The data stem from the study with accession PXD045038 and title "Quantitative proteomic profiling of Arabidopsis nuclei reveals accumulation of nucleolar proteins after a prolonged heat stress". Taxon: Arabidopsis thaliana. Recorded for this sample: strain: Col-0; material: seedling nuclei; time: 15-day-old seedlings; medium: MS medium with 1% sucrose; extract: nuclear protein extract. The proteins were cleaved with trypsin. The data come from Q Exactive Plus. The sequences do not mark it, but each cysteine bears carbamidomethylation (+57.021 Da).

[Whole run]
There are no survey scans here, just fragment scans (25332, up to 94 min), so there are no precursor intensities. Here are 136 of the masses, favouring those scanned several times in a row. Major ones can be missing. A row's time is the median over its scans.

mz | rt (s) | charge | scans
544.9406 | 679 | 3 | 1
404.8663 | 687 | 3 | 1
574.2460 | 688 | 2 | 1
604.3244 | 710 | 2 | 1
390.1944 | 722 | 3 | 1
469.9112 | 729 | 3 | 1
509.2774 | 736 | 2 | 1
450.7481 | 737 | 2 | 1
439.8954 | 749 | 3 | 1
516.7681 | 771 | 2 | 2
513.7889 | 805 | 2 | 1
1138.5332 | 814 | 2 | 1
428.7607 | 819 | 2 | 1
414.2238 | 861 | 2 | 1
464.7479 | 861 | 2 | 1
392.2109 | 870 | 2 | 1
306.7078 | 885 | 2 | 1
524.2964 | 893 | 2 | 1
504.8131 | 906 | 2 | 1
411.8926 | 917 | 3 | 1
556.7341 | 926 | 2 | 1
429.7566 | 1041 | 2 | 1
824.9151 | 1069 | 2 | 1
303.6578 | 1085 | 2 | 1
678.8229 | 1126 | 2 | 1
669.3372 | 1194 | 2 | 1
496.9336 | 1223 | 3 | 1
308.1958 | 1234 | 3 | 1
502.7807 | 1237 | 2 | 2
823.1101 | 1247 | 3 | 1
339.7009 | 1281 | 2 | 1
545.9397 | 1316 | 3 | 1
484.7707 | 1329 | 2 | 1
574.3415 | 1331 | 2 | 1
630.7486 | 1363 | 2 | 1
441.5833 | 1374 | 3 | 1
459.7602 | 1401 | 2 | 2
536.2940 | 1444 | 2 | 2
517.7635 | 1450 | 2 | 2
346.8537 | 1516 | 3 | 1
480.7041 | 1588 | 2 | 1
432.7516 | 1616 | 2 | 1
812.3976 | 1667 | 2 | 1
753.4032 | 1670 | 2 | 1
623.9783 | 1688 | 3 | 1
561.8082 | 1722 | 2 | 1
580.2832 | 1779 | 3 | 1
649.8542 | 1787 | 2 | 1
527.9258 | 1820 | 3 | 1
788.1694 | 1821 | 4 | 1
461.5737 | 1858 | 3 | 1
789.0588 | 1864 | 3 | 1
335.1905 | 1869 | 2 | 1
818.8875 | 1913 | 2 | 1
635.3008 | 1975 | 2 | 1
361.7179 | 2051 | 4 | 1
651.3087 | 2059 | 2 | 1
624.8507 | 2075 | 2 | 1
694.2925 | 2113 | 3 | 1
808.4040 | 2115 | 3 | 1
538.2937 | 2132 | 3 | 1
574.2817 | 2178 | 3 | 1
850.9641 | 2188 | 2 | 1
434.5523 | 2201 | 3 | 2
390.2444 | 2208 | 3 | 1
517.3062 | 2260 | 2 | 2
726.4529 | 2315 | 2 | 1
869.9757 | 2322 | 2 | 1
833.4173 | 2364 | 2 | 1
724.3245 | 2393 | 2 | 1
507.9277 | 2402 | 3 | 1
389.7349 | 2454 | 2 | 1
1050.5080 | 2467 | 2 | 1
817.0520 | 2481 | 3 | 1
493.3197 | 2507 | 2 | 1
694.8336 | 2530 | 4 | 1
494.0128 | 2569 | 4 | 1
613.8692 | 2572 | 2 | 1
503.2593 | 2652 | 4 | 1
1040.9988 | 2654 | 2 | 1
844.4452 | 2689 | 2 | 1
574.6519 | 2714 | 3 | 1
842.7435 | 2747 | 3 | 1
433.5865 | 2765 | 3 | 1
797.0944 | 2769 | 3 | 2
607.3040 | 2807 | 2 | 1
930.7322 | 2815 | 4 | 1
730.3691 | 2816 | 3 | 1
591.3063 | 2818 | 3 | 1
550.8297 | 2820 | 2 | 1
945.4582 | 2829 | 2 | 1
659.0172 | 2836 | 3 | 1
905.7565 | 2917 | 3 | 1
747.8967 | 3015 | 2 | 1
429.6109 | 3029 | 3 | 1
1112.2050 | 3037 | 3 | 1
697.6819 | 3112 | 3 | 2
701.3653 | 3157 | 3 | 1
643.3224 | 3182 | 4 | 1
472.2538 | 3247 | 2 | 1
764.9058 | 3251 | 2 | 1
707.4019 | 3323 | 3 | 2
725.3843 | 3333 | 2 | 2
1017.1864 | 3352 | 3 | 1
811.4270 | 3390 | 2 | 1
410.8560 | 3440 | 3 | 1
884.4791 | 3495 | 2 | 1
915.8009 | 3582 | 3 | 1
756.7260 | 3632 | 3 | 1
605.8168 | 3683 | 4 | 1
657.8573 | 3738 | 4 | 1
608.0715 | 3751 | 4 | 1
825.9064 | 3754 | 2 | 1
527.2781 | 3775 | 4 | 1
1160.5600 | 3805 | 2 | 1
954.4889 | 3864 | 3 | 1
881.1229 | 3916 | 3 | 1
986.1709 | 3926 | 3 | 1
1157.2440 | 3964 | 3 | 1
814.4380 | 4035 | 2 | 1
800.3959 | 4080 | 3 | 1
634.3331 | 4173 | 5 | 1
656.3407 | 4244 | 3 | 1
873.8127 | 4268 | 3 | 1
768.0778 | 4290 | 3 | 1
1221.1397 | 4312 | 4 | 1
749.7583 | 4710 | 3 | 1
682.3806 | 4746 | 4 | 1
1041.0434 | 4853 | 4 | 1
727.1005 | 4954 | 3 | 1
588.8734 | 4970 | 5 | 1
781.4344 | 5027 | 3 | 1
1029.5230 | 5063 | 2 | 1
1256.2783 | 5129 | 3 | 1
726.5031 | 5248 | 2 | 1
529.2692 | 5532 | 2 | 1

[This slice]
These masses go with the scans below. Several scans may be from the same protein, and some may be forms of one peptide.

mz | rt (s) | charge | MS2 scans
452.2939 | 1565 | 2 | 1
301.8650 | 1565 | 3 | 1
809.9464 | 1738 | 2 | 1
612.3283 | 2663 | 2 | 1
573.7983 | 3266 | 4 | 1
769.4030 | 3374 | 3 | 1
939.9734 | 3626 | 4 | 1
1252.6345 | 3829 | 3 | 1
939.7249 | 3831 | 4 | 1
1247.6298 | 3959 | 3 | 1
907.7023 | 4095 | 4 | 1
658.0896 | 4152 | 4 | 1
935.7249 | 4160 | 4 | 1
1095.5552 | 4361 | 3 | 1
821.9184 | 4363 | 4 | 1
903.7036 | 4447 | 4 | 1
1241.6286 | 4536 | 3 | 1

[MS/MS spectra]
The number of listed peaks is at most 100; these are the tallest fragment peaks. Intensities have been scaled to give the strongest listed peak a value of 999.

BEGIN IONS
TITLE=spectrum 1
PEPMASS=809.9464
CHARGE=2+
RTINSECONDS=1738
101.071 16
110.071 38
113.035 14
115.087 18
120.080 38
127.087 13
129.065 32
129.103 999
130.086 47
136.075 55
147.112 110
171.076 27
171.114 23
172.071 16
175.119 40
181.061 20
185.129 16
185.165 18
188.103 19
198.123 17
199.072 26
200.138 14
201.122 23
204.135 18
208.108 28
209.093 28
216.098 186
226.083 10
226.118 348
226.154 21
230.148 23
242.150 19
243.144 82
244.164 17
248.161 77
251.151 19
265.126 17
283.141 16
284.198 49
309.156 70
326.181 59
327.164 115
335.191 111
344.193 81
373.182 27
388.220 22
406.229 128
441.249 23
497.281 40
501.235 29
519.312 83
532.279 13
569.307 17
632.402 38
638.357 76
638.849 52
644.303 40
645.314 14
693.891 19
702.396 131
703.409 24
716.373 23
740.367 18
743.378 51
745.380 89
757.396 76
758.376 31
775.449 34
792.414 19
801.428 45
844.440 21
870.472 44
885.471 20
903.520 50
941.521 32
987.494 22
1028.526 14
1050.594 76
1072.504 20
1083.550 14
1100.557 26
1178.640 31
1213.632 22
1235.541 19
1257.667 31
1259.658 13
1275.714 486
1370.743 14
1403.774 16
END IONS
Peak identities: 147.112 is y1+ +K, 248.161 is y2+ +T, 335.191 is y3+ +S, 406.229 is y4+ +A, 519.312 is y5+ +I, 632.402 is y6+ +I, 775.449 is y7+ +E(me), 903.520 is y8+ +Q, 1050.594 is y9+ +F, 1178.640 is y10+ +Q, 1275.714 is y11+ +P, 638.357 is y11++, 1403.774 is y12+ +K, 702.396 is y12++, 216.098 is b2+ +TN, 344.193 is b3+ +K, 441.249 is b4+ +P, 569.307 is b5+ +Q, 716.373 is b6+ +F, 844.440 is b7+ +Q, 987.494 is b8+ +E(me), 1100.557 is b9+ +I, 129.103 is y1-H2O+, 130.086 is y1-NH3+, 230.148 is y2-H2O+, 388.220 is y4-H2O+, 1257.667 is y11-H2O+, 693.891 is y12-NH3++, 199.072 is b2-NH3+, 326.181 is b3-H2O+, 327.164 is b3-NH3+, 1083.550 is b9-NH3+, 188.103 is a2+, 801.428 is parent-NH3++, 185.129 is int. IA, 198.123 is int. PQ-CO, 226.118 is int. PQ, 226.154 is int. KP, 243.144 is int. NK, 532.279 is int. FQE(me)I, 644.303 is int. PQFQE(me), 101.071 is imm Q, 120.080 is imm F
Potential peptides:
1) TNKPQFQE(me)IIASTK (probable)

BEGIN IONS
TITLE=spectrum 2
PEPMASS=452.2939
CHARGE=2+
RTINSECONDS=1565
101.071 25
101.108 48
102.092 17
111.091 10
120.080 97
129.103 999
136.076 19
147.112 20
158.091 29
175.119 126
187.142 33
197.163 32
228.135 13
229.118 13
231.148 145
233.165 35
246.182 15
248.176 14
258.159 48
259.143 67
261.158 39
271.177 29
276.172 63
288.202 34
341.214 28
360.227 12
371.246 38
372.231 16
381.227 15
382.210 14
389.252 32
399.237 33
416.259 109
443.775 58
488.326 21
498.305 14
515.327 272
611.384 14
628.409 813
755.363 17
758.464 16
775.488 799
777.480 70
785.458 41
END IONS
Peak identities: 175.119 is y1+ +R, 288.202 is y2+ +L, 416.259 is y3+ +Q, 515.327 is y4+ +V, 628.409 is y5+ +L, 775.488 is y6+ +F, 276.172 is b2+ +KF, 389.252 is b3+ +L, 488.326 is b4+ +V, 158.091 is y1-NH3+, 271.177 is y2-NH3+, 399.237 is y3-NH3+, 498.305 is y4-NH3+, 611.384 is y5-NH3+, 758.464 is y6-NH3+, 258.159 is b2-H2O+, 259.143 is b2-NH3+, 371.246 is b3-H2O+, 372.231 is b3-NH3+, 101.108 is a1+, 248.176 is a2+, 443.775 is parent-NH3++, 228.135 is int. VQ, 233.165 is int. FL-CO, 261.158 is int. FL, 360.227 is int. FLV, 101.071 is imm Q, 120.080 is imm F
Potential peptides:
1) KFLVQLR (secure)

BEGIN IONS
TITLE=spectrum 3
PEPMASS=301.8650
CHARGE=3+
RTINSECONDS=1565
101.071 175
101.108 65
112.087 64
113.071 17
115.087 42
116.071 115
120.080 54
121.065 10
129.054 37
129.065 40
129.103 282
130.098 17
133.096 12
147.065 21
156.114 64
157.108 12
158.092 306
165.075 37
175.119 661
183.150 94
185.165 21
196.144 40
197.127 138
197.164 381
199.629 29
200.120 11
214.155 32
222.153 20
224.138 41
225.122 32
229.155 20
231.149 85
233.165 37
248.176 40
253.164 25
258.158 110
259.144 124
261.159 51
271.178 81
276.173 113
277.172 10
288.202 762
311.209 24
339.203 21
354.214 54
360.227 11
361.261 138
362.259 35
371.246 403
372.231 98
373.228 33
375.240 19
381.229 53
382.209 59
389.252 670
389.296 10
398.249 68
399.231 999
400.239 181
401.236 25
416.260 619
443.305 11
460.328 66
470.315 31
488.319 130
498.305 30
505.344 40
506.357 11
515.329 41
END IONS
Same neutral mass as scan 2, in a different charge state and at about the same time. Recurring here: that scan's b2+, b3+, b4+, y1+, y2+, y3+ and y4+.
Peak identities: 175.119 is y1+ +R, 288.202 is y2+ +L, 416.260 is y3+ +Q, 515.329 is y4+ +V, 276.173 is b2+ +KF, 389.252 is b3+ +L, 488.319 is b4+ +V, 157.108 is y1-H2O+, 158.092 is y1-NH3+, 271.178 is y2-NH3+, 398.249 is y3-H2O+, 399.231 is y3-NH3+, 200.120 is y3-NH3++, 498.305 is y4-NH3+, 258.158 is b2-H2O+, 259.144 is b2-NH3+, 371.246 is b3-H2O+, 372.231 is b3-NH3+, 470.315 is b4-H2O+, 101.108 is a1+, 248.176 is a2+, 361.261 is a3+, 460.328 is a4+, 233.165 is int. FL-CO, 261.159 is int. FL, 360.227 is int. FLV, 101.071 is imm Q, 112.087 is imm R-NH3, 120.080 is imm F
Potential peptides:
1) KFLVQLR (secure)

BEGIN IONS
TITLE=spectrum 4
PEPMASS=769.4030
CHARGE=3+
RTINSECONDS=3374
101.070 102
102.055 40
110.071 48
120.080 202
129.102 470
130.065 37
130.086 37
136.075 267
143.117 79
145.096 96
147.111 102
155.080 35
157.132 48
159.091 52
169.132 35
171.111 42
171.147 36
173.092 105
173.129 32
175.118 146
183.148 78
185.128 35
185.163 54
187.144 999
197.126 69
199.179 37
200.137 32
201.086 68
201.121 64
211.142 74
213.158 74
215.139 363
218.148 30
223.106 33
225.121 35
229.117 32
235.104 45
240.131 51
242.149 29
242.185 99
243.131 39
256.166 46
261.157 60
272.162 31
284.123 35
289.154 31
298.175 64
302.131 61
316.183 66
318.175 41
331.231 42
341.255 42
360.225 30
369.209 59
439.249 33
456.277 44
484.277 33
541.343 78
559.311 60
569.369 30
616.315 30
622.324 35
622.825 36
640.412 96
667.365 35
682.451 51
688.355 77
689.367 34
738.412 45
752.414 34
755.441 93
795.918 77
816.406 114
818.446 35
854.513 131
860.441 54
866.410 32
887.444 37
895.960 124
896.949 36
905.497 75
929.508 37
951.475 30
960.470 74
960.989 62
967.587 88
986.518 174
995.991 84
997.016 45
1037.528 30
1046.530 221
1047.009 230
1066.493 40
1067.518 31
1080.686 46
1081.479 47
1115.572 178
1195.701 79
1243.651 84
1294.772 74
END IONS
Peak identities: 175.118 is y1+ +R, 318.175 is y2+ +E(me), 559.311 is y4+ +QL, 688.355 is y5+ +E, 816.406 is y6+ +Q, 929.508 is y7+ +I, 986.518 is y8+ +G, 1115.572 is y9+ +E, 1243.651 is y10+ +K, 622.324 is y10++, 752.414 is y12++ +FL, 795.918 is y13++ +S, 860.441 is y14++ +E, 895.960 is y15++ +A, 960.470 is y16++ +E, 995.991 is y17++ +A, 1046.530 is y18++ +T, 215.139 is b2+ +TL, 316.183 is b3+ +T, 887.444 is y15-NH3++, 951.475 is y16-H2O++, 1037.528 is y18-H2O++, 197.126 is b2-H2O+, 298.175 is b3-H2O+, 369.209 is b4-H2O+, 187.144 is a2+, 143.117 is int. GI-CO, 145.096 is int. TA-CO, 155.080 is int. TA-H2O, 171.111 is int. GI, 173.092 is int. TA, 201.086 is int. AE, 235.104 is int. SF, 242.149 is int. IQ, 242.185 is int. LK, 261.157 is int. FL, 284.123 is int. TAE-H2O, 302.131 is int. TAE, 101.070 is imm Q, 102.055 is imm E, 120.080 is imm F, 622.825 is y10++ iso1
Potential peptides:
1) TLTAEAESFLKEGIQEQLE(me)R (probable)

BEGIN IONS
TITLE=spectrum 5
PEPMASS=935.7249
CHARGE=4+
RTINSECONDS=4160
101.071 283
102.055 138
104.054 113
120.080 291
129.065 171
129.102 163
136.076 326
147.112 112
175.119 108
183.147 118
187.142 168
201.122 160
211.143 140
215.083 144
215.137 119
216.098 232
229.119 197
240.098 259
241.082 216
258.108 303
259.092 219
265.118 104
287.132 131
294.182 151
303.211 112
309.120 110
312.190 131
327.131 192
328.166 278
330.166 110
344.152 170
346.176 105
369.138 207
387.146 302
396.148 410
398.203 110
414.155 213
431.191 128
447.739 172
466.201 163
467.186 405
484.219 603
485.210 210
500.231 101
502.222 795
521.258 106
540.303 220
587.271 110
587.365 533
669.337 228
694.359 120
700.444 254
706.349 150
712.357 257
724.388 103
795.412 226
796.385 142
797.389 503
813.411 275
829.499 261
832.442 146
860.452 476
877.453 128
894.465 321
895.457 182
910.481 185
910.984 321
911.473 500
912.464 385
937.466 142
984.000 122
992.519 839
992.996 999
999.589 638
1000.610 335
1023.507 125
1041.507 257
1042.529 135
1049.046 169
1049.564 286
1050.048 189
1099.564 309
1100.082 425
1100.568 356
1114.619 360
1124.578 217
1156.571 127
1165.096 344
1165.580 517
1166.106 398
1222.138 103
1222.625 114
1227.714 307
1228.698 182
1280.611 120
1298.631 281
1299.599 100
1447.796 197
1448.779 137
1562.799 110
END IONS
Peak identities: 147.112 is y1+ +K, 303.211 is y2+ +R, 587.365 is y5+ +GQV, 294.182 is y5++, 700.444 is y6+ +I, 829.499 is y7+ +E, 999.589 is y9+ +GL, 1114.619 is y10+ +D, 1227.714 is y11+ +L, 1447.796 is y13+ +GY, 724.388 is y13++, 860.452 is y16++ +GTN, 910.984 is y17++ +T, 992.519 is y18++ +Y, 1049.046 is y19++ +I, 1099.564 is y20++ +T, 1165.096 is y21++ +M, 216.098 is b2+ +QS, 344.152 is b3+ +Q, 431.191 is b4+ +S, 502.222 is b5+ +A, 712.357 is b7+ +PL, 813.411 is b8+ +T, 912.464 is b9+ +V, 1041.507 is b10+ +E, 1298.631 is b12+ +EQ, 129.102 is y1-H2O+, 984.000 is y18-NH3++, 1156.571 is y21-NH3++, 1562.799 is y28-NH3++, 327.131 is b3-NH3+, 414.155 is b4-NH3+, 484.219 is b5-H2O+, 694.359 is b7-H2O+, 795.412 is b8-H2O+, 796.385 is b8-NH3+, 894.465 is b9-H2O+, 895.457 is b9-NH3+, 1023.507 is b10-H2O+, 1280.611 is b12-H2O+, 101.071 is a1+, 183.147 is int. PL-CO, 187.142 is int. LT-CO, 201.122 is int. TV, 211.143 is int. PL, 215.137 is int. LT, 229.119 is int. VE, 240.098 is int. EQ-H2O, 241.082 is int. EE-H2O, 258.108 is int. EQ, 259.092 is int. EE, 265.118 is int. YT, 287.132 is int. QSA, 312.190 is int. PLT, 328.166 is int. IMT-H2O, 330.166 is int. TVE, 346.176 is int. IMT, 369.138 is int. EEQ-H2O, 387.146 is int. EEQ, 500.231 is int. EEQI, 540.303 is int. PLTVE, 102.055 is imm E, 104.054 is imm M, 136.076 is imm Y
Potential peptides:
1) QSQSAPLTVEEQIMTIYTGTNGYLDGLEIGQVRK (secure)

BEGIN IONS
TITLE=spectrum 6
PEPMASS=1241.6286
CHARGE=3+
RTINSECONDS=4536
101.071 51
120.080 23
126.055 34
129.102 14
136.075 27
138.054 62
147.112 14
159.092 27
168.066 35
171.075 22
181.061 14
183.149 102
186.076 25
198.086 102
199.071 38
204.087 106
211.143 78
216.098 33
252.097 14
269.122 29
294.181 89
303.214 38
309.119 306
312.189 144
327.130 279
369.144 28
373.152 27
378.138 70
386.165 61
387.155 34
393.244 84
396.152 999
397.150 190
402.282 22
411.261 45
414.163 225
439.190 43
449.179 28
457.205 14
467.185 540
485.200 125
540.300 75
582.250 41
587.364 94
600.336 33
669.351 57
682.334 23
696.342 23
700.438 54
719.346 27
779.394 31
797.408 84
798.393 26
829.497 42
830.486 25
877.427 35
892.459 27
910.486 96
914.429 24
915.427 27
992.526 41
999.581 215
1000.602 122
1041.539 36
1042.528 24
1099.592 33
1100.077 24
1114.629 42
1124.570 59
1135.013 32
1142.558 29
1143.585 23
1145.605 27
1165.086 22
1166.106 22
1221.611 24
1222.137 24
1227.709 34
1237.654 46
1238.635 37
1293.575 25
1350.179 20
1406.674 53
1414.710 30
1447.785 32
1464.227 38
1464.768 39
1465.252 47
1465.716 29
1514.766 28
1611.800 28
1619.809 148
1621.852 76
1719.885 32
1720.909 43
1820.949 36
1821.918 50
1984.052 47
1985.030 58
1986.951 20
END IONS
Relative to scan 5, this peptide measures about 17.01 Da lighter. Recurring here: scan 5's y6+, y7+, y9+, y10+, y11+, y13+, y18++ and y21++.
Peak identities: 147.112 is y1+ +K, 303.214 is y2+ +R, 402.282 is y3+ +V, 587.364 is y5+ +GQ, 294.181 is y5++, 700.438 is y6+ +I, 829.497 is y7+ +E, 999.581 is y9+ +GL, 1114.629 is y10+ +D, 1227.709 is y11+ +L, 1447.785 is y13+ +GY, 1719.885 is y16+ +GTN, 1820.949 is y17+ +T, 1984.052 is y18+ +Y, 992.526 is y18++, 1099.592 is y20++ +TI, 1165.086 is y21++ +M, 1350.179 is y24++ +EQI, 1414.710 is y25++ +E, 1464.227 is y26++ +V, 1514.766 is y27++ +T, 1619.809 is y29++ +PL, 199.071 is b2+ +(pyro)-QS, 327.130 is b3+ +Q, 414.163 is b4+ +S, 485.200 is b5+ +A, 582.250 is b6+ +P, 129.102 is y1-H2O+, 181.061 is b2-H2O+, 309.119 is b3-H2O+, 396.152 is b4-H2O+, 467.185 is b5-H2O+, 877.427 is b9-H2O+, 1986.951 is b18-NH3+, 171.075 is a2+, 386.165 is a4+, 457.205 is a5+, 183.149 is int. PL-CO, 198.086 is int. SQ-H2O, 211.143 is int. PL, 216.098 is int. SQ, 312.189 is int. PLT, 411.261 is int. PLTV, 540.300 is int. PLTVE, 101.071 is imm Q, 136.075 is imm Y
Potential peptides:
1) (pyro)-QSQSAPLTVEEQIMTIYTGTNGYLDGLEIGQVRK (secure)

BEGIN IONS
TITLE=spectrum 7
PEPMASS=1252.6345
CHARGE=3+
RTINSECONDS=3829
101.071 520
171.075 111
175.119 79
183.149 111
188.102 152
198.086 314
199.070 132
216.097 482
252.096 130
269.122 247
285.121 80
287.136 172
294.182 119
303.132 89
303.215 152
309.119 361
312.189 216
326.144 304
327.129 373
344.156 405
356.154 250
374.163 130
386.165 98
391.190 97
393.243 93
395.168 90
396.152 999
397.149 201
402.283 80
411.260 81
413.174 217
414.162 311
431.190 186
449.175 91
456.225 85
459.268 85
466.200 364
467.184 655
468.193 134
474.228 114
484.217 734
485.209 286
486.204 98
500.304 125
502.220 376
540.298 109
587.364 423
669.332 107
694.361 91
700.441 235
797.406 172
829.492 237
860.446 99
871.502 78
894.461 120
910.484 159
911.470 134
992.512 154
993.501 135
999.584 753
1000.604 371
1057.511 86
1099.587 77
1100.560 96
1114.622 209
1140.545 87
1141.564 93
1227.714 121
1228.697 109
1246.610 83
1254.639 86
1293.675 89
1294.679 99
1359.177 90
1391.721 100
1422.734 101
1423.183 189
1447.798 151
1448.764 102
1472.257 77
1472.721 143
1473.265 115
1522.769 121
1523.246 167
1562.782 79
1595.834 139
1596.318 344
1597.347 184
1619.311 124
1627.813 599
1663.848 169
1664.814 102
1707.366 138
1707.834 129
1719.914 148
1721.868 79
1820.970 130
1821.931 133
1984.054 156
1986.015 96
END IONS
Compared with scan 5, this peptide measures about 16.01 Da heavier. Recurring here: that scan's y7+, y9+, y10+, y11+, y13+, y16++, y18++ and y20++.
Peak identities: 303.215 is y2+ +RK, 402.283 is y3+ +V, 587.364 is y5+ +GQ, 294.182 is y5++, 700.441 is y6+ +I, 829.492 is y7+ +E, 999.584 is y9+ +GL, 500.304 is y9++, 1114.622 is y10+ +D, 1227.714 is y11+ +L, 1447.798 is y13+ +GY, 1719.914 is y16+ +GTN, 860.446 is y16++, 1820.970 is y17+ +T, 992.512 is y18++ +Y, 1099.587 is y20++ +TI, 1293.675 is y23++ +QIM(ox), 1422.734 is y25++ +EE, 1472.257 is y26++ +V, 1522.769 is y27++ +T, 1627.813 is y29++ +PL, 216.097 is b2+ +QS, 344.156 is b3+ +Q, 431.190 is b4+ +S, 502.220 is b5+ +A, 1595.834 is y29-CH4SO++, 1619.311 is y29-NH3++, 198.086 is b2-H2O+, 199.070 is b2-NH3+, 326.144 is b3-H2O+, 327.129 is b3-NH3+, 413.174 is b4-H2O+, 414.162 is b4-NH3+, 484.217 is b5-H2O+, 485.209 is b5-NH3+, 694.361 is b7-H2O+, 894.461 is b9-H2O+, 101.071 is a1+, 188.102 is a2+, 1246.610 is parent-H2O+++, 285.121 is int. SQS-H2O, 287.136 is int. QSA, 303.132 is int. SQS, 411.260 is int. PLTV
Potential peptides:
1) QSQSAPLTVEEQIM(ox)TIYTGTNGYLDGLEIGQVRK (secure)

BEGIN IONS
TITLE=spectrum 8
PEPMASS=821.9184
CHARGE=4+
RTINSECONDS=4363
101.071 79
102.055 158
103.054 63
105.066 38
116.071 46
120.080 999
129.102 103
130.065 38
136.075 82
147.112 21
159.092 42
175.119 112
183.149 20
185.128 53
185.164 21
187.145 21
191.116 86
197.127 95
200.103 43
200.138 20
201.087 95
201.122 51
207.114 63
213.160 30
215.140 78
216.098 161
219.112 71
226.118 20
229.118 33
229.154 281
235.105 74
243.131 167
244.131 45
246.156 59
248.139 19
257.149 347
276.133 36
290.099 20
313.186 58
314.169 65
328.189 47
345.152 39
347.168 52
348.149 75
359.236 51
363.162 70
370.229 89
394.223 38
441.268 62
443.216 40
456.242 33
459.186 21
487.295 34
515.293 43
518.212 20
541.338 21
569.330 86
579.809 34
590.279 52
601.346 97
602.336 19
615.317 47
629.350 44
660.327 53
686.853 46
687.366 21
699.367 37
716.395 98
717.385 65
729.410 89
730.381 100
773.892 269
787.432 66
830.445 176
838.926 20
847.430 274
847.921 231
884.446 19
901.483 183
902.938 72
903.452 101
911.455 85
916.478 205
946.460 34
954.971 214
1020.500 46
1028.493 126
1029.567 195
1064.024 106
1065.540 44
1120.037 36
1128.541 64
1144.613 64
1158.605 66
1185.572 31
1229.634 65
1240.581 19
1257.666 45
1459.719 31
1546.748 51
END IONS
Peak identities: 175.119 is y1+ +R, 246.156 is y2+ +A, 359.236 is y3+ +L, 487.295 is y4+ +Q, 601.346 is y5+ +N, 729.410 is y6+ +Q, 830.445 is y7+ +T, 901.483 is y8+ +A, 515.293 is y9++ +K, 1144.613 is y10+ +D, 1257.666 is y11+ +L, 629.350 is y11++, 686.853 is y12++ +D, 730.381 is y13++ +S, 773.892 is y14++ +S, 847.430 is y15++ +F, 911.455 is y16++ +Q, 954.971 is y17++ +S, 1028.493 is y18++ +F, 1064.024 is y19++ +A, 1128.541 is y20++ +E, 257.149 is b2+ +LE(me), 370.229 is b3+ +L, 441.268 is b4+ +A, 569.330 is b5+ +Q, 716.395 is b6+ +F, 787.432 is b7+ +A, 916.478 is b8+ +E, 1029.567 is b9+ +L, 1158.605 is b10+ +E, 1229.634 is b11+ +A, 884.446 is y8-NH3+, 838.926 is y15-NH3++, 902.938 is y16-NH3++, 946.460 is y17-NH3++, 1120.037 is y20-NH3++, 699.367 is b6-NH3+, 1546.748 is b28-H2O++, 229.154 is a2+, 185.128 is int. LA, 191.116 is int. FA-CO, 200.103 is int. AQ, 200.138 is int. KA, 201.087 is int. AE, 201.122 is int. DL-CO, 207.114 is int. FS-CO, 215.140 is int. EL-CO, 216.098 is int. SQ, 219.112 is int. FA, 229.118 is int. DL, 235.105 is int. FS, 243.131 is int. EL, 248.139 is int. QF-CO, 276.133 is int. QF, 290.099 is int. SSD, 313.186 is int. LAQ, 314.169 is int. AEL, 328.189 is int. E(me)LA, 345.152 is int. FSQ-H2O, 347.168 is int. AQF, 363.162 is int. FSQ, 443.216 is int. AELE, 456.242 is int. E(me)LAQ, 101.071 is imm Q, 102.055 is imm E, 120.080 is imm F
Potential peptides:
1) LE(me)LAQFAELEAFSQFSSDLDKATQNQLAR (probable)

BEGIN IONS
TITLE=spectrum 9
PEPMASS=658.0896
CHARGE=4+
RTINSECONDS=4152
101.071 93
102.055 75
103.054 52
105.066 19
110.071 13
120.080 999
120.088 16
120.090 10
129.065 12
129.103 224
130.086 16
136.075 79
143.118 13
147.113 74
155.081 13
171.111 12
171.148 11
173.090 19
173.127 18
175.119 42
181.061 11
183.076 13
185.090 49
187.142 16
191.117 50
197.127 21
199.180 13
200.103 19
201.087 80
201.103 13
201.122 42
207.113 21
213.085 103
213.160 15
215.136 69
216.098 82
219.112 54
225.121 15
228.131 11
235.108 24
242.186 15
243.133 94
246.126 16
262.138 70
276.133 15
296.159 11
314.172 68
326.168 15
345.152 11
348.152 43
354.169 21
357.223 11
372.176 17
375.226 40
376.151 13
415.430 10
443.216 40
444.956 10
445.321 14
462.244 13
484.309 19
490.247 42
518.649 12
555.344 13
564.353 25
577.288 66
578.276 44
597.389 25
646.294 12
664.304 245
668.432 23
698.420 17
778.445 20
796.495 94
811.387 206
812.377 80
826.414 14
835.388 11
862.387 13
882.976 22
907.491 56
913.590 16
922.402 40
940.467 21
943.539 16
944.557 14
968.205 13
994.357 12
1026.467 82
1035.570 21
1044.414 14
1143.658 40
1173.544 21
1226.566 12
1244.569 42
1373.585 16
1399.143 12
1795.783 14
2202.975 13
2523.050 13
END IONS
Peak identities: 147.113 is y1+ +K, 262.138 is y2+ +D, 375.226 is y3+ +L, 490.247 is y4+ +D, 577.288 is y5+ +S, 664.304 is y6+ +S, 811.387 is y7+ +F, 1026.467 is y9+ +SQ, 1173.544 is y10+ +F, 1244.569 is y11+ +A, 242.186 is b2+ +LK, 484.309 is b4+ +LE, 597.389 is b5+ +L, 668.432 is b6+ +A, 796.495 is b7+ +Q, 1143.658 is b10+ +FAE, 129.103 is y1-H2O+, 130.086 is y1-NH3+, 646.294 is y6-H2O+, 922.402 is y8-NH3+, 578.276 is y10-H2O++, 1226.566 is y11-H2O+, 835.388 is y15-NH3++, 173.090 is int. AE-CO, 183.076 is int. AE-H2O, 191.117 is int. FA-CO, 200.103 is int. AQ, 201.087 is int. AE, 207.113 is int. FS-CO, 215.136 is int. LE-CO, 216.098 is int. SQ, 219.112 is int. FA, 225.121 is int. LE-H2O, 235.108 is int. FS, 243.133 is int. LE, 276.133 is int. QF, 296.159 is int. ELA-H2O, 314.172 is int. ELA, 348.152 is int. FAE, 372.176 is int. ELE, 443.216 is int. AELE, 101.071 is imm Q, 102.055 is imm E, 120.080 is imm F
Potential peptides:
1) LKLELAQFAELEAFSQFSSDLDK (secure)

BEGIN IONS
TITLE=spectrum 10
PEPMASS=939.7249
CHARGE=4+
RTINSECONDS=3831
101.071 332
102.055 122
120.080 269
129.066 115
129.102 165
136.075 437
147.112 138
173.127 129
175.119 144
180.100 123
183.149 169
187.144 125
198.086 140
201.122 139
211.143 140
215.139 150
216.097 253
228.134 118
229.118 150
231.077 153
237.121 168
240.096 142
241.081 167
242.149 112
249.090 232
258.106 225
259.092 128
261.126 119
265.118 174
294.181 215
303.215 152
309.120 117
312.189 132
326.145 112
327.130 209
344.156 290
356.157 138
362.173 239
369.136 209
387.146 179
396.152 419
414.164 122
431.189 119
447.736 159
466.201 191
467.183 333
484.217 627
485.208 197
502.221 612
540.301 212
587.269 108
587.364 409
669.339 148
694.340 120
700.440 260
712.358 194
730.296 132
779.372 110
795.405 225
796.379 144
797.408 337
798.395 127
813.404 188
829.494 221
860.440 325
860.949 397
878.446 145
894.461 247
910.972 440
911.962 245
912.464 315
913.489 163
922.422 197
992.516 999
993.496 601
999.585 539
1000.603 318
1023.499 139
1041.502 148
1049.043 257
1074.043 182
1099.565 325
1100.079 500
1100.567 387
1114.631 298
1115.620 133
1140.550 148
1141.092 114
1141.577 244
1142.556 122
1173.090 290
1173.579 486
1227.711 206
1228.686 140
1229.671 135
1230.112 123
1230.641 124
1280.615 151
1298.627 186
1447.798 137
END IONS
The same neutral mass as scan 7, at another charge and at about the same time. The peaks in common include that scan's y7+, y9+, y10+, y11+, y13+, y16++, y18++ and y20++.
Peak identities: 147.112 is y1+ +K, 303.215 is y2+ +R, 587.364 is y5+ +GQV, 294.181 is y5++, 700.440 is y6+ +I, 829.494 is y7+ +E, 999.585 is y9+ +GL, 1114.631 is y10+ +D, 1227.711 is y11+ +L, 1447.798 is y13+ +GY, 860.440 is y16++ +GTN, 910.972 is y17++ +T, 992.516 is y18++ +Y, 1049.043 is y19++ +I, 1099.565 is y20++ +T, 1173.090 is y21++ +M(ox), 216.097 is b2+ +QS, 344.156 is b3+ +Q, 431.189 is b4+ +S, 502.221 is b5+ +A, 712.358 is b7+ +PL, 813.404 is b8+ +T, 912.464 is b9+ +V, 1041.502 is b10+ +E, 1298.627 is b12+ +EQ, 129.102 is y1-H2O+, 1141.092 is y21-CH4SO++, 198.086 is b2-H2O+, 326.145 is b3-H2O+, 327.130 is b3-NH3+, 414.164 is b4-NH3+, 484.217 is b5-H2O+, 485.208 is b5-NH3+, 694.340 is b7-H2O+, 795.405 is b8-H2O+, 796.379 is b8-NH3+, 894.461 is b9-H2O+, 1023.499 is b10-H2O+, 1280.615 is b12-H2O+, 101.071 is a1+, 173.127 is int. TV-CO, 183.149 is int. PL-CO, 187.144 is int. LT-CO, 201.122 is int. TV, 211.143 is int. PL, 215.139 is int. LT, 228.134 is int. QV, 229.118 is int. VE, 231.077 is int. M(ox)T-H2O, 237.121 is int. YT-CO, 240.096 is int. EQ-H2O, 241.081 is int. EE-H2O, 242.149 is int. QI, 249.090 is int. M(ox)T, 258.106 is int. EQ, 259.092 is int. EE, 261.126 is int. IM(ox), 265.118 is int. YT, 312.189 is int. PLT, 362.173 is int. IM(ox)T, 369.136 is int. EEQ-H2O, 387.146 is int. EEQ, 540.301 is int. PLTVE, 669.339 is int. PLTVEE, 102.055 is imm E, 136.075 is imm Y, 860.949 is y16++ iso1
Potential peptides:
1) QSQSAPLTVEEQIM(ox)TIYTGTNGYLDGLEIGQVRK (secure)

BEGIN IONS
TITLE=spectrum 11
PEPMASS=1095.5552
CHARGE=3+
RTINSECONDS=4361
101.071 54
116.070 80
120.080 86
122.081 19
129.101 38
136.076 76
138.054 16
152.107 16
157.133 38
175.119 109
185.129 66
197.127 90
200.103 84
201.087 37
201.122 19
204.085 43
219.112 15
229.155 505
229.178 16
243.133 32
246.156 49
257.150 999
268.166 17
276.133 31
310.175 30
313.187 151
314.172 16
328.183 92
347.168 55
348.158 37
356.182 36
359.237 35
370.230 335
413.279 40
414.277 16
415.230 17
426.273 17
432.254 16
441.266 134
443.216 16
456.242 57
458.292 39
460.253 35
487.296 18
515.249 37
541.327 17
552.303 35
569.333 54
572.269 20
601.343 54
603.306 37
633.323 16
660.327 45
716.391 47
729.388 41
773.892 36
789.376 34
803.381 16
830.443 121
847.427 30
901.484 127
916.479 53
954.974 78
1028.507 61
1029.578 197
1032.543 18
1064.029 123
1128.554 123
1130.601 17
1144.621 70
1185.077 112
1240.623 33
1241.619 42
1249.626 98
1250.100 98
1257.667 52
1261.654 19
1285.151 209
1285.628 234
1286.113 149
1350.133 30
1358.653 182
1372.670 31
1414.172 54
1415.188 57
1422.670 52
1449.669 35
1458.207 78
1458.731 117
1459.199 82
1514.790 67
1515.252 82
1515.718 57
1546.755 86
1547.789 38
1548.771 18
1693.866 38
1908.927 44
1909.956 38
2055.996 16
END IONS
The same neutral mass as scan 8, in a different charge state and at about the same time. The peaks in common include that scan's y10+, y11+, y14++, y15++, y17++, y18++, y19++ and y20++.
Peak identities: 175.119 is y1+ +R, 246.156 is y2+ +A, 359.237 is y3+ +L, 487.296 is y4+ +Q, 601.343 is y5+ +N, 729.388 is y6+ +Q, 830.443 is y7+ +T, 901.484 is y8+ +A, 1144.621 is y10+ +DK, 1257.667 is y11+ +L, 1546.755 is y14+ +SSD, 773.892 is y14++, 1693.866 is y15+ +F, 847.427 is y15++, 1908.927 is y17+ +SQ, 954.974 is y17++, 2055.996 is y18+ +F, 1028.507 is y18++, 1064.029 is y19++ +A, 1128.554 is y20++ +E, 1185.077 is y21++ +L, 1249.626 is y22++ +E, 1285.151 is y23++ +A, 1358.653 is y24++ +F, 1422.670 is y25++ +Q, 1458.207 is y26++ +A, 257.150 is b2+ +LE(me), 370.230 is b3+ +L, 441.266 is b4+ +A, 569.333 is b5+ +Q, 716.391 is b6+ +F, 916.479 is b8+ +AE, 1029.578 is b9+ +L, 1240.623 is y22-H2O++, 1350.133 is y24-NH3++, 1414.172 is y25-NH3++, 552.303 is b5-NH3+, 229.155 is a2+, 157.133 is int. LA-CO, 185.129 is int. LA, 200.103 is int. AQ, 201.087 is int. AE, 219.112 is int. FA, 243.133 is int. EL, 276.133 is int. QF, 313.187 is int. LAQ, 314.172 is int. AEL, 347.168 is int. AQF, 443.216 is int. AELE, 456.242 is int. E(me)LAQ, 460.253 is int. LAQF, 101.071 is imm Q, 120.080 is imm F
Potential peptides:
1) LE(me)LAQFAELEAFSQFSSDLDKATQNQLAR (probable)

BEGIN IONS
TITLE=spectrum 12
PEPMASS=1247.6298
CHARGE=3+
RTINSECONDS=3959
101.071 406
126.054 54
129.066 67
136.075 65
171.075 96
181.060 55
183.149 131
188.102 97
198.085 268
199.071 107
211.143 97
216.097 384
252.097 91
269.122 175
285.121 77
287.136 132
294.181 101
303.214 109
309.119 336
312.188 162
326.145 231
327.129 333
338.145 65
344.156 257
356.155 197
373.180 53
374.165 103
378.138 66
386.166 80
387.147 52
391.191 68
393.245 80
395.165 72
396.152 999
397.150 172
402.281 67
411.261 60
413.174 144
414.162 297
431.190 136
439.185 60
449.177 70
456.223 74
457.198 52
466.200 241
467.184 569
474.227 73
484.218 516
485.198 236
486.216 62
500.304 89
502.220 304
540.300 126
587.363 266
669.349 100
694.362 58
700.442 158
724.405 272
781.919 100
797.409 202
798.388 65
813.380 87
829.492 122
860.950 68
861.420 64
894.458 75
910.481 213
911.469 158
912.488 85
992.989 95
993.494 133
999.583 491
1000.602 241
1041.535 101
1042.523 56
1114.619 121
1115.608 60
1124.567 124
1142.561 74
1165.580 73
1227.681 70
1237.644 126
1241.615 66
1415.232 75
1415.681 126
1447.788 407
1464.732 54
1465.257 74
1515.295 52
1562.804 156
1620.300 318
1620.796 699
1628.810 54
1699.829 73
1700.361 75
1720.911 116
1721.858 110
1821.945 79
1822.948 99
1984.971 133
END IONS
Relative to scan 5, the neutral mass is about 1.00 Da heavier. The peaks in common include that scan's y5+, y5++, y6+, y7+, y9+, y10+, y13+ and y13++. Shifted by that mass, divided by the ion's charge: that scan's y16++ to 860.950, y17++ to 911.469, y21++ to 1165.580.
Peak identities: 303.214 is y2+ +RK, 402.281 is y3+ +V, 587.363 is y5+ +GQ, 294.181 is y5++, 700.442 is y6+ +I, 829.492 is y7+ +E, 999.583 is y9+ +GL, 500.304 is y9++, 1114.619 is y10+ +D, 1447.788 is y13+ +GYL, 724.405 is y13++, 1562.804 is y14+ +N(deam), 781.919 is y14++, 1720.911 is y16+ +GT, 860.950 is y16++, 1821.945 is y17+ +T, 911.469 is y17++, 1984.971 is y18+ +Y, 992.989 is y18++, 1165.580 is y21++ +MTI, 1464.732 is y26++, 1620.300 is y29++ +PLT, 216.097 is b2+ +QS, 344.156 is b3+ +Q, 431.190 is b4+ +S, 502.220 is b5+ +A, 912.488 is b9+, 1041.535 is b10+ +E, 198.085 is b2-H2O+, 199.071 is b2-NH3+, 326.145 is b3-H2O+, 327.129 is b3-NH3+, 413.174 is b4-H2O+, 414.162 is b4-NH3+, 484.218 is b5-H2O+, 485.198 is b5-NH3+, 694.362 is b7-H2O+, 894.458 is b9-H2O+, 101.071 is a1+, 188.102 is a2+, 474.227 is a5+, 1241.615 is parent-H2O+++, 183.149 is int. PL-CO, 211.143 is int. PL, 269.122 is int. QSA-H2O, 287.136 is int. QSA, 312.188 is int. PLT, 374.165 is int. SQSA, 411.261 is int. PLTV, 486.216 is int. VEEQ, 540.300 is int. PLTVE, 136.075 is imm Y, 993.494 is y18++ iso1, 1620.796 is y29++ iso1, 1822.948 is y17+ iso1
Potential peptides:
1) QSQSAPLTVEEQIMTIYTGTN(deam)GYLDGLEIGQVRK (secure)

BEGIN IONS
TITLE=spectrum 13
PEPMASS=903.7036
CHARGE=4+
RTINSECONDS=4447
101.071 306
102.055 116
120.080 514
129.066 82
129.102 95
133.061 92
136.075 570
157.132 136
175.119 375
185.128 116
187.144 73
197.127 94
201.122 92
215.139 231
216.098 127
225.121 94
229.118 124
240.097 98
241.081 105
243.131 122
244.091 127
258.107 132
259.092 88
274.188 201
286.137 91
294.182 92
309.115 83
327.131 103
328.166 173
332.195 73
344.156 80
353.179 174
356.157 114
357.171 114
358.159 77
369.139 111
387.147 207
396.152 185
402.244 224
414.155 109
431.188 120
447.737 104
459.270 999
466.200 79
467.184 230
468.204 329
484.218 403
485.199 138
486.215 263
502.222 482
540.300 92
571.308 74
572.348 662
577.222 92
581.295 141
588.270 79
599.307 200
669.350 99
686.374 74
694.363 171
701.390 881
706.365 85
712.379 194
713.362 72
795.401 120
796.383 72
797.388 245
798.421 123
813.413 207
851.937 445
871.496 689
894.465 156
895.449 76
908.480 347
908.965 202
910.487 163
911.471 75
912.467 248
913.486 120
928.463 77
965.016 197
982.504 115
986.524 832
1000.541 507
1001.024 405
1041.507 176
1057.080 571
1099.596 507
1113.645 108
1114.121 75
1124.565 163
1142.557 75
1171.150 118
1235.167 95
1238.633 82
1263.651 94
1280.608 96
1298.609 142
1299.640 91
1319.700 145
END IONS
Relative to scan 5, the neutral mass is about 128.09 Da lighter. Recurring here: scan 5's b2+, b3+, b4+, b5+, b8+, b9+, b10+ and b12+. Moved by the same mass: that scan's y5+ to 459.270 (y4+ here), y6+ to 572.348 (y5+ here), y9+ to 871.496 (y8+ here), y10+ to 986.524 (y9+ here), y13+ to 1319.700 (y12+ here).
Peak identities: 175.119 is y1+ +R, 274.188 is y2+ +V, 402.244 is y3+ +Q, 459.270 is y4+ +G, 572.348 is y5+ +I, 701.390 is y6+ +E, 871.496 is y8+ +GL, 986.524 is y9+ +D, 1099.596 is y10+ +L, 1319.700 is y12+ +GY, 928.463 is y17++, 216.098 is b2+ +QS, 344.156 is b3+ +Q, 431.188 is b4+ +S, 502.222 is b5+ +A, 813.413 is b8+ +PLT, 912.467 is b9+ +V, 1041.507 is b10+ +E, 1298.609 is b12+ +EQ, 327.131 is b3-NH3+, 414.155 is b4-NH3+, 484.218 is b5-H2O+, 485.199 is b5-NH3+, 694.363 is b7-H2O+, 795.401 is b8-H2O+, 796.383 is b8-NH3+, 894.465 is b9-H2O+, 895.449 is b9-NH3+, 1280.608 is b12-H2O+, 101.071 is a1+, 187.144 is int. LT-CO, 197.127 is int. LT-H2O, 201.122 is int. TV, 215.139 is int. LT, 225.121 is int. LE-H2O, 229.118 is int. VE, 240.097 is int. EQ-H2O, 241.081 is int. EE-H2O, 243.131 is int. LE, 258.107 is int. EQ, 259.092 is int. EE, 286.137 is int. LDG, 358.159 is int. VEE, 369.139 is int. EEQ-H2O, 387.147 is int. EEQ, 486.215 is int. VEEQ, 540.300 is int. PLTVE, 102.055 is imm E, 136.075 is imm Y
Potential peptides:
1) QSQSAPLTVEEQIMTIYTGTNGYLDGLEIGQVR (secure)

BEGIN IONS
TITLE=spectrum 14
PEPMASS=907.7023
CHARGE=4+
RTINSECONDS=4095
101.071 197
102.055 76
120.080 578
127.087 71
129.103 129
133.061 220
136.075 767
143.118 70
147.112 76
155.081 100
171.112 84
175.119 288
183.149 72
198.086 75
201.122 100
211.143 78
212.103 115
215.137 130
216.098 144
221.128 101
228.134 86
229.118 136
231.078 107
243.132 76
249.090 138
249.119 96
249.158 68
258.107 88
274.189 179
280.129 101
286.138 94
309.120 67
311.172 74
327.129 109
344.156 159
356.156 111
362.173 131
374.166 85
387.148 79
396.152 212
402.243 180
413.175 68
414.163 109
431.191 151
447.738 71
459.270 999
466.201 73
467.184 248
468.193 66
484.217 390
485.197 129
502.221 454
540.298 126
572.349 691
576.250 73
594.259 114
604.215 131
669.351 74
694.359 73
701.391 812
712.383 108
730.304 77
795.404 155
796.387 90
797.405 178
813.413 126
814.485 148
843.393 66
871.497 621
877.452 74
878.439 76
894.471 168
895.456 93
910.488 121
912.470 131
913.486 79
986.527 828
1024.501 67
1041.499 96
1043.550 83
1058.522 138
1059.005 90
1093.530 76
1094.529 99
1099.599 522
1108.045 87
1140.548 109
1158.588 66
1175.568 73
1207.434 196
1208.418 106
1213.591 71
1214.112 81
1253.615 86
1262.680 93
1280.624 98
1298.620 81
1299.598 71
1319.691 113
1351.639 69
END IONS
Compared with scan 13, this peptide measures about 15.99 Da heavier. Shared peaks include scan 13's y3+, y4+, y5+, y6+, y8+, y9+, y10+ and y12+.
Peak identities: 175.119 is y1+ +R, 274.189 is y2+ +V, 402.243 is y3+ +Q, 459.270 is y4+ +G, 572.349 is y5+ +I, 701.391 is y6+ +E, 814.485 is y7+ +L, 871.497 is y8+ +G, 986.527 is y9+ +D, 1099.599 is y10+ +L, 1262.680 is y11+ +Y, 1319.691 is y12+ +G, 216.098 is b2+ +QS, 344.156 is b3+ +Q, 431.191 is b4+ +S, 502.221 is b5+ +A, 813.413 is b8+ +PLT, 912.470 is b9+ +V, 1298.620 is b12+ +EEQ, 198.086 is b2-H2O+, 327.129 is b3-NH3+, 413.175 is b4-H2O+, 414.163 is b4-NH3+, 484.217 is b5-H2O+, 485.197 is b5-NH3+, 694.359 is b7-H2O+, 795.404 is b8-H2O+, 796.387 is b8-NH3+, 894.471 is b9-H2O+, 895.456 is b9-NH3+, 1024.501 is b10-NH3+, 1280.624 is b12-H2O+, 101.071 is a1+, 143.118 is int. GL-CO, 171.112 is int. GL, 183.149 is int. PL-CO, 201.122 is int. TV, 211.143 is int. PL, 215.137 is int. LT, 228.134 is int. QV, 229.118 is int. VE, 231.078 is int. M(ox)T-H2O, 243.132 is int. LE, 249.090 is int. M(ox)T, 258.107 is int. EQ, 286.138 is int. LDG, 362.173 is int. IM(ox)T, 374.166 is int. SQSA, 387.148 is int. EEQ, 102.055 is imm E, 136.075 is imm Y
Potential peptides:
1) QSQSAPLTVEEQIM(ox)TIYTGTNGYLDGLEIGQVR (secure)

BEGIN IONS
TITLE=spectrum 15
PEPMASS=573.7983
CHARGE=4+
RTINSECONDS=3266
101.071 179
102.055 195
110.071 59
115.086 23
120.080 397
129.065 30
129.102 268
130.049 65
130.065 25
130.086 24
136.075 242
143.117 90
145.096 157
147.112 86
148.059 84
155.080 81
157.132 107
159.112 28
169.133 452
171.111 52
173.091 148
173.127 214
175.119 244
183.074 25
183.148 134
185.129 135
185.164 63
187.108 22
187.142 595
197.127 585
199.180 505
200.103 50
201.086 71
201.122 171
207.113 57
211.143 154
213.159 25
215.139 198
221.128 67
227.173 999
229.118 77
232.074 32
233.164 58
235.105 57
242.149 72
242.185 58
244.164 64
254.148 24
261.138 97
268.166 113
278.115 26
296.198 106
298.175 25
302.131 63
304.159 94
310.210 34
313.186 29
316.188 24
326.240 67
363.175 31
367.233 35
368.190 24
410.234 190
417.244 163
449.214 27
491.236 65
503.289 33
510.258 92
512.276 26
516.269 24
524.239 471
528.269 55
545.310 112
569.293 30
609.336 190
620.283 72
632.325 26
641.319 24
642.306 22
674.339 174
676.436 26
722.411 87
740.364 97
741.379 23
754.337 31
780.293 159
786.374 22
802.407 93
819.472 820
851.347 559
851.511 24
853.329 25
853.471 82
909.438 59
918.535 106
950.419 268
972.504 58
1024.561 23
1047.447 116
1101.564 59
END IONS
Compared with scan 4, this peptide measures about 14.02 Da lighter. Recurring here: that scan's b2+, b3+ and y1+. Shifted by that mass: scan 4's y2+ to 304.159, y5+ to 674.339, y8+ to 972.504, y9+ to 1101.564.
Peak identities: 175.119 is y1+ +R, 304.159 is y2+ +E, 417.244 is y3+ +L, 545.310 is y4+ +Q, 674.339 is y5+ +E, 802.407 is y6+ +Q, 972.504 is y8+ +GI, 1101.564 is y9+ +E, 569.293 is y14+++, 215.139 is b2+ +TL, 316.188 is b3+ +T, 516.269 is b5+ +AE, 528.269 is y4-NH3+, 197.127 is b2-H2O+, 298.175 is b3-H2O+, 187.142 is a2+, 101.071 is imm Q, 102.055 is imm E, 120.080 is imm F
Potential peptides:
1) TLTAEAESFLKEGIQEQLER (secure)

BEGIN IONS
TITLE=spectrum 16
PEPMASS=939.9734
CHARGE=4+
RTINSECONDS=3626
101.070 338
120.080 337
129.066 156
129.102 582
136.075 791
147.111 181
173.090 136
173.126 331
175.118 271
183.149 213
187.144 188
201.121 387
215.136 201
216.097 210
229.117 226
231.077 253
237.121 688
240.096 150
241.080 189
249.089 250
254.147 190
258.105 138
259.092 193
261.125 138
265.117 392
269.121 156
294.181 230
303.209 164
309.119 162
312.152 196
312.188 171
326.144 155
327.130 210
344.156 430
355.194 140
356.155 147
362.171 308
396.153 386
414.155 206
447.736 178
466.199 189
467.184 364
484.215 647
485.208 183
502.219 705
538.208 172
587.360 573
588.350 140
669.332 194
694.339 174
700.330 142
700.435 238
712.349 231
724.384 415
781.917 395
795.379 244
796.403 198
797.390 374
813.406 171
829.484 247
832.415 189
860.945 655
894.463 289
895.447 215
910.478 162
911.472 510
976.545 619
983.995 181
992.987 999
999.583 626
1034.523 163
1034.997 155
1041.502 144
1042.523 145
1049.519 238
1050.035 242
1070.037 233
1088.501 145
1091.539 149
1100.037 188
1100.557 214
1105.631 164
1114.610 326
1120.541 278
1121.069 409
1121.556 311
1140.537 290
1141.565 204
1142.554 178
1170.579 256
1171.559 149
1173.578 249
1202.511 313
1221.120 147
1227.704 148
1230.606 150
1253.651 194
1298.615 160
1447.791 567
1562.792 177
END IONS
Relative to scan 7, the neutral mass is about 0.98 Da heavier. Recurring here: scan 7's y5+, y5++, y6+, y7+, y9+, y10+, y11+ and y13+. Moved by the same mass, divided by the ion's charge: scan 7's y16++ to 860.945, y18++ to 992.987.
Peak identities: 147.111 is y1+ +K, 303.209 is y2+ +R, 587.360 is y5+ +GQV, 294.181 is y5++, 700.435 is y6+ +I, 829.484 is y7+ +E, 999.583 is y9+ +GL, 1114.610 is y10+ +D, 1227.704 is y11+ +L, 1447.791 is y13+ +GY, 724.384 is y13++, 1562.792 is y14+ +N(deam), 781.917 is y14++, 832.415 is y15++ +T, 860.945 is y16++ +G, 911.472 is y17++ +T, 992.987 is y18++ +Y, 1049.519 is y19++ +I, 1173.578 is y21++ +M(ox)T, 216.097 is b2+ +QS, 344.156 is b3+ +Q, 502.219 is b5+ +SA, 712.349 is b7+ +PL, 813.406 is b8+ +T, 1041.502 is b10+ +VE, 1170.579 is b11+ +E, 1298.615 is b12+ +Q, 129.102 is y1-H2O+, 983.995 is y18-H2O++, 1091.539 is y20-NH3++, 1221.120 is y22-H2O++, 326.144 is b3-H2O+, 327.130 is b3-NH3+, 414.155 is b4-NH3+, 484.215 is b5-H2O+, 485.208 is b5-NH3+, 694.339 is b7-H2O+, 795.379 is b8-H2O+, 894.463 is b9-H2O+, 895.447 is b9-NH3+, 101.070 is a1+, 1142.554 is a11+, 173.126 is int. TV-CO, 187.144 is int. LT-CO, 201.121 is int. TV, 215.136 is int. LT, 229.117 is int. VE, 231.077 is int. M(ox)T-H2O, 237.121 is int. YT-CO, 240.096 is int. EQ-H2O, 241.080 is int. EE-H2O, 249.089 is int. M(ox)T, 258.105 is int. EQ, 259.092 is int. EE, 261.125 is int. IM(ox), 265.117 is int. YT, 312.188 is int. PLT, 362.171 is int. IM(ox)T, 136.075 is imm Y
Potential peptides:
1) QSQSAPLTVEEQIM(ox)TIYTGTN(deam)GYLDGLEIGQVRK (secure)

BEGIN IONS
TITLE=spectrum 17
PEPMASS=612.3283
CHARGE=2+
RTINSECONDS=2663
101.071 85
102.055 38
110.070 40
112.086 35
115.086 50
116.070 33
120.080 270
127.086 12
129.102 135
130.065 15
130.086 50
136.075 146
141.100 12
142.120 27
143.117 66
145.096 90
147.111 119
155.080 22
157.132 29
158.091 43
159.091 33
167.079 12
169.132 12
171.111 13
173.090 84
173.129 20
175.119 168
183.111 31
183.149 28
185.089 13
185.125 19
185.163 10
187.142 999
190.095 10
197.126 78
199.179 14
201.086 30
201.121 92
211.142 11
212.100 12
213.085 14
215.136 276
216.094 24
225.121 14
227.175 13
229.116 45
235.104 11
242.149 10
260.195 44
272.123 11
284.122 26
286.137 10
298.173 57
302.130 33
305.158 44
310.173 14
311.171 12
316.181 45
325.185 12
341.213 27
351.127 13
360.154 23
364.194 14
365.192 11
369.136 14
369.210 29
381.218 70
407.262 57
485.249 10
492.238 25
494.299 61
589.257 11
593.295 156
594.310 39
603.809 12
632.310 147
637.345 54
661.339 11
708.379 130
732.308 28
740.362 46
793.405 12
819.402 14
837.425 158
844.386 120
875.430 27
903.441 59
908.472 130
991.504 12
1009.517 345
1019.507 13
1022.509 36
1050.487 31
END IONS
Peak identities: 147.111 is y1+ +K, 260.195 is y2+ +L, 407.262 is y3+ +F, 494.299 is y4+ +S, 637.345 is y5+ +E(me), 708.379 is y6+ +A, 837.425 is y7+ +E, 908.472 is y8+ +A, 1009.517 is y9+ +T, 215.136 is b2+ +TL, 316.181 is b3+ +T, 129.102 is y1-H2O+, 130.086 is y1-NH3+, 310.173 is y5-H2O++, 819.402 is y7-H2O+, 991.504 is y9-H2O+, 197.126 is b2-H2O+, 298.173 is b3-H2O+, 369.210 is b4-H2O+, 187.142 is a2+, 603.809 is parent-NH3++, 145.096 is int. TA-CO, 155.080 is int. TA-H2O, 173.090 is int. TA, 201.086 is int. AE, 235.104 is int. SF, 272.123 is int. AEA, 284.122 is int. TAE-H2O, 302.130 is int. TAE, 102.055 is imm E, 120.080 is imm F
Potential peptides:
1) TLTAEAE(me)SFLK (probable)

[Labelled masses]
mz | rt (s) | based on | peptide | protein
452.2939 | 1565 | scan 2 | KFLVQLR | atpA
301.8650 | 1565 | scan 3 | KFLVQLR | atpA
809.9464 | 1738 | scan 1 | TNKPQFQE(me)IIASTK | atpA
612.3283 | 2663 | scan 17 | TLTAEAE(me)SFLK | atpA
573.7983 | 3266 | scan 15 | TLTAEAESFLKEGIQEQLER | atpA
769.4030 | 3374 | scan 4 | TLTAEAESFLKEGIQEQLE(me)R | atpA
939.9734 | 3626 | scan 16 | QSQSAPLTVEEQIM(ox)TIYTGTN(deam)GYLDGLEIGQVRK | atpA
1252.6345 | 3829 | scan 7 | QSQSAPLTVEEQIM(ox)TIYTGTNGYLDGLEIGQVRK | atpA
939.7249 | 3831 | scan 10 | QSQSAPLTVEEQIM(ox)TIYTGTNGYLDGLEIGQVRK | atpA
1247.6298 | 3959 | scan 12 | QSQSAPLTVEEQIMTIYTGTN(deam)GYLDGLEIGQVRK | atpA
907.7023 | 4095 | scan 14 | QSQSAPLTVEEQIM(ox)TIYTGTNGYLDGLEIGQVR | atpA
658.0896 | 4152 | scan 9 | LKLELAQFAELEAFSQFSSDLDK | atpA
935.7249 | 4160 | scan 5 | QSQSAPLTVEEQIMTIYTGTNGYLDGLEIGQVRK | atpA
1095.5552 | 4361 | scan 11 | LE(me)LAQFAELEAFSQFSSDLDKATQNQLAR | atpA
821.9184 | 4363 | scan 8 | LE(me)LAQFAELEAFSQFSSDLDKATQNQLAR | atpA
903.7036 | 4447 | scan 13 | QSQSAPLTVEEQIMTIYTGTNGYLDGLEIGQVR | atpA
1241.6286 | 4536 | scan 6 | (pyro)-QSQSAPLTVEEQIMTIYTGTNGYLDGLEIGQVRK | atpA

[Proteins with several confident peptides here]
- Scans 1, 2, 3, 4, 5, 6, 7, 8, 9, 10, 11, 12, 13, 14, 15, 16 and 17: 8 peptides of ATP synthase subunit alpha, chloroplastic (atpA, P56757). These scans cover residues 383-413, 423-462 and 467-500 of its 507 residues.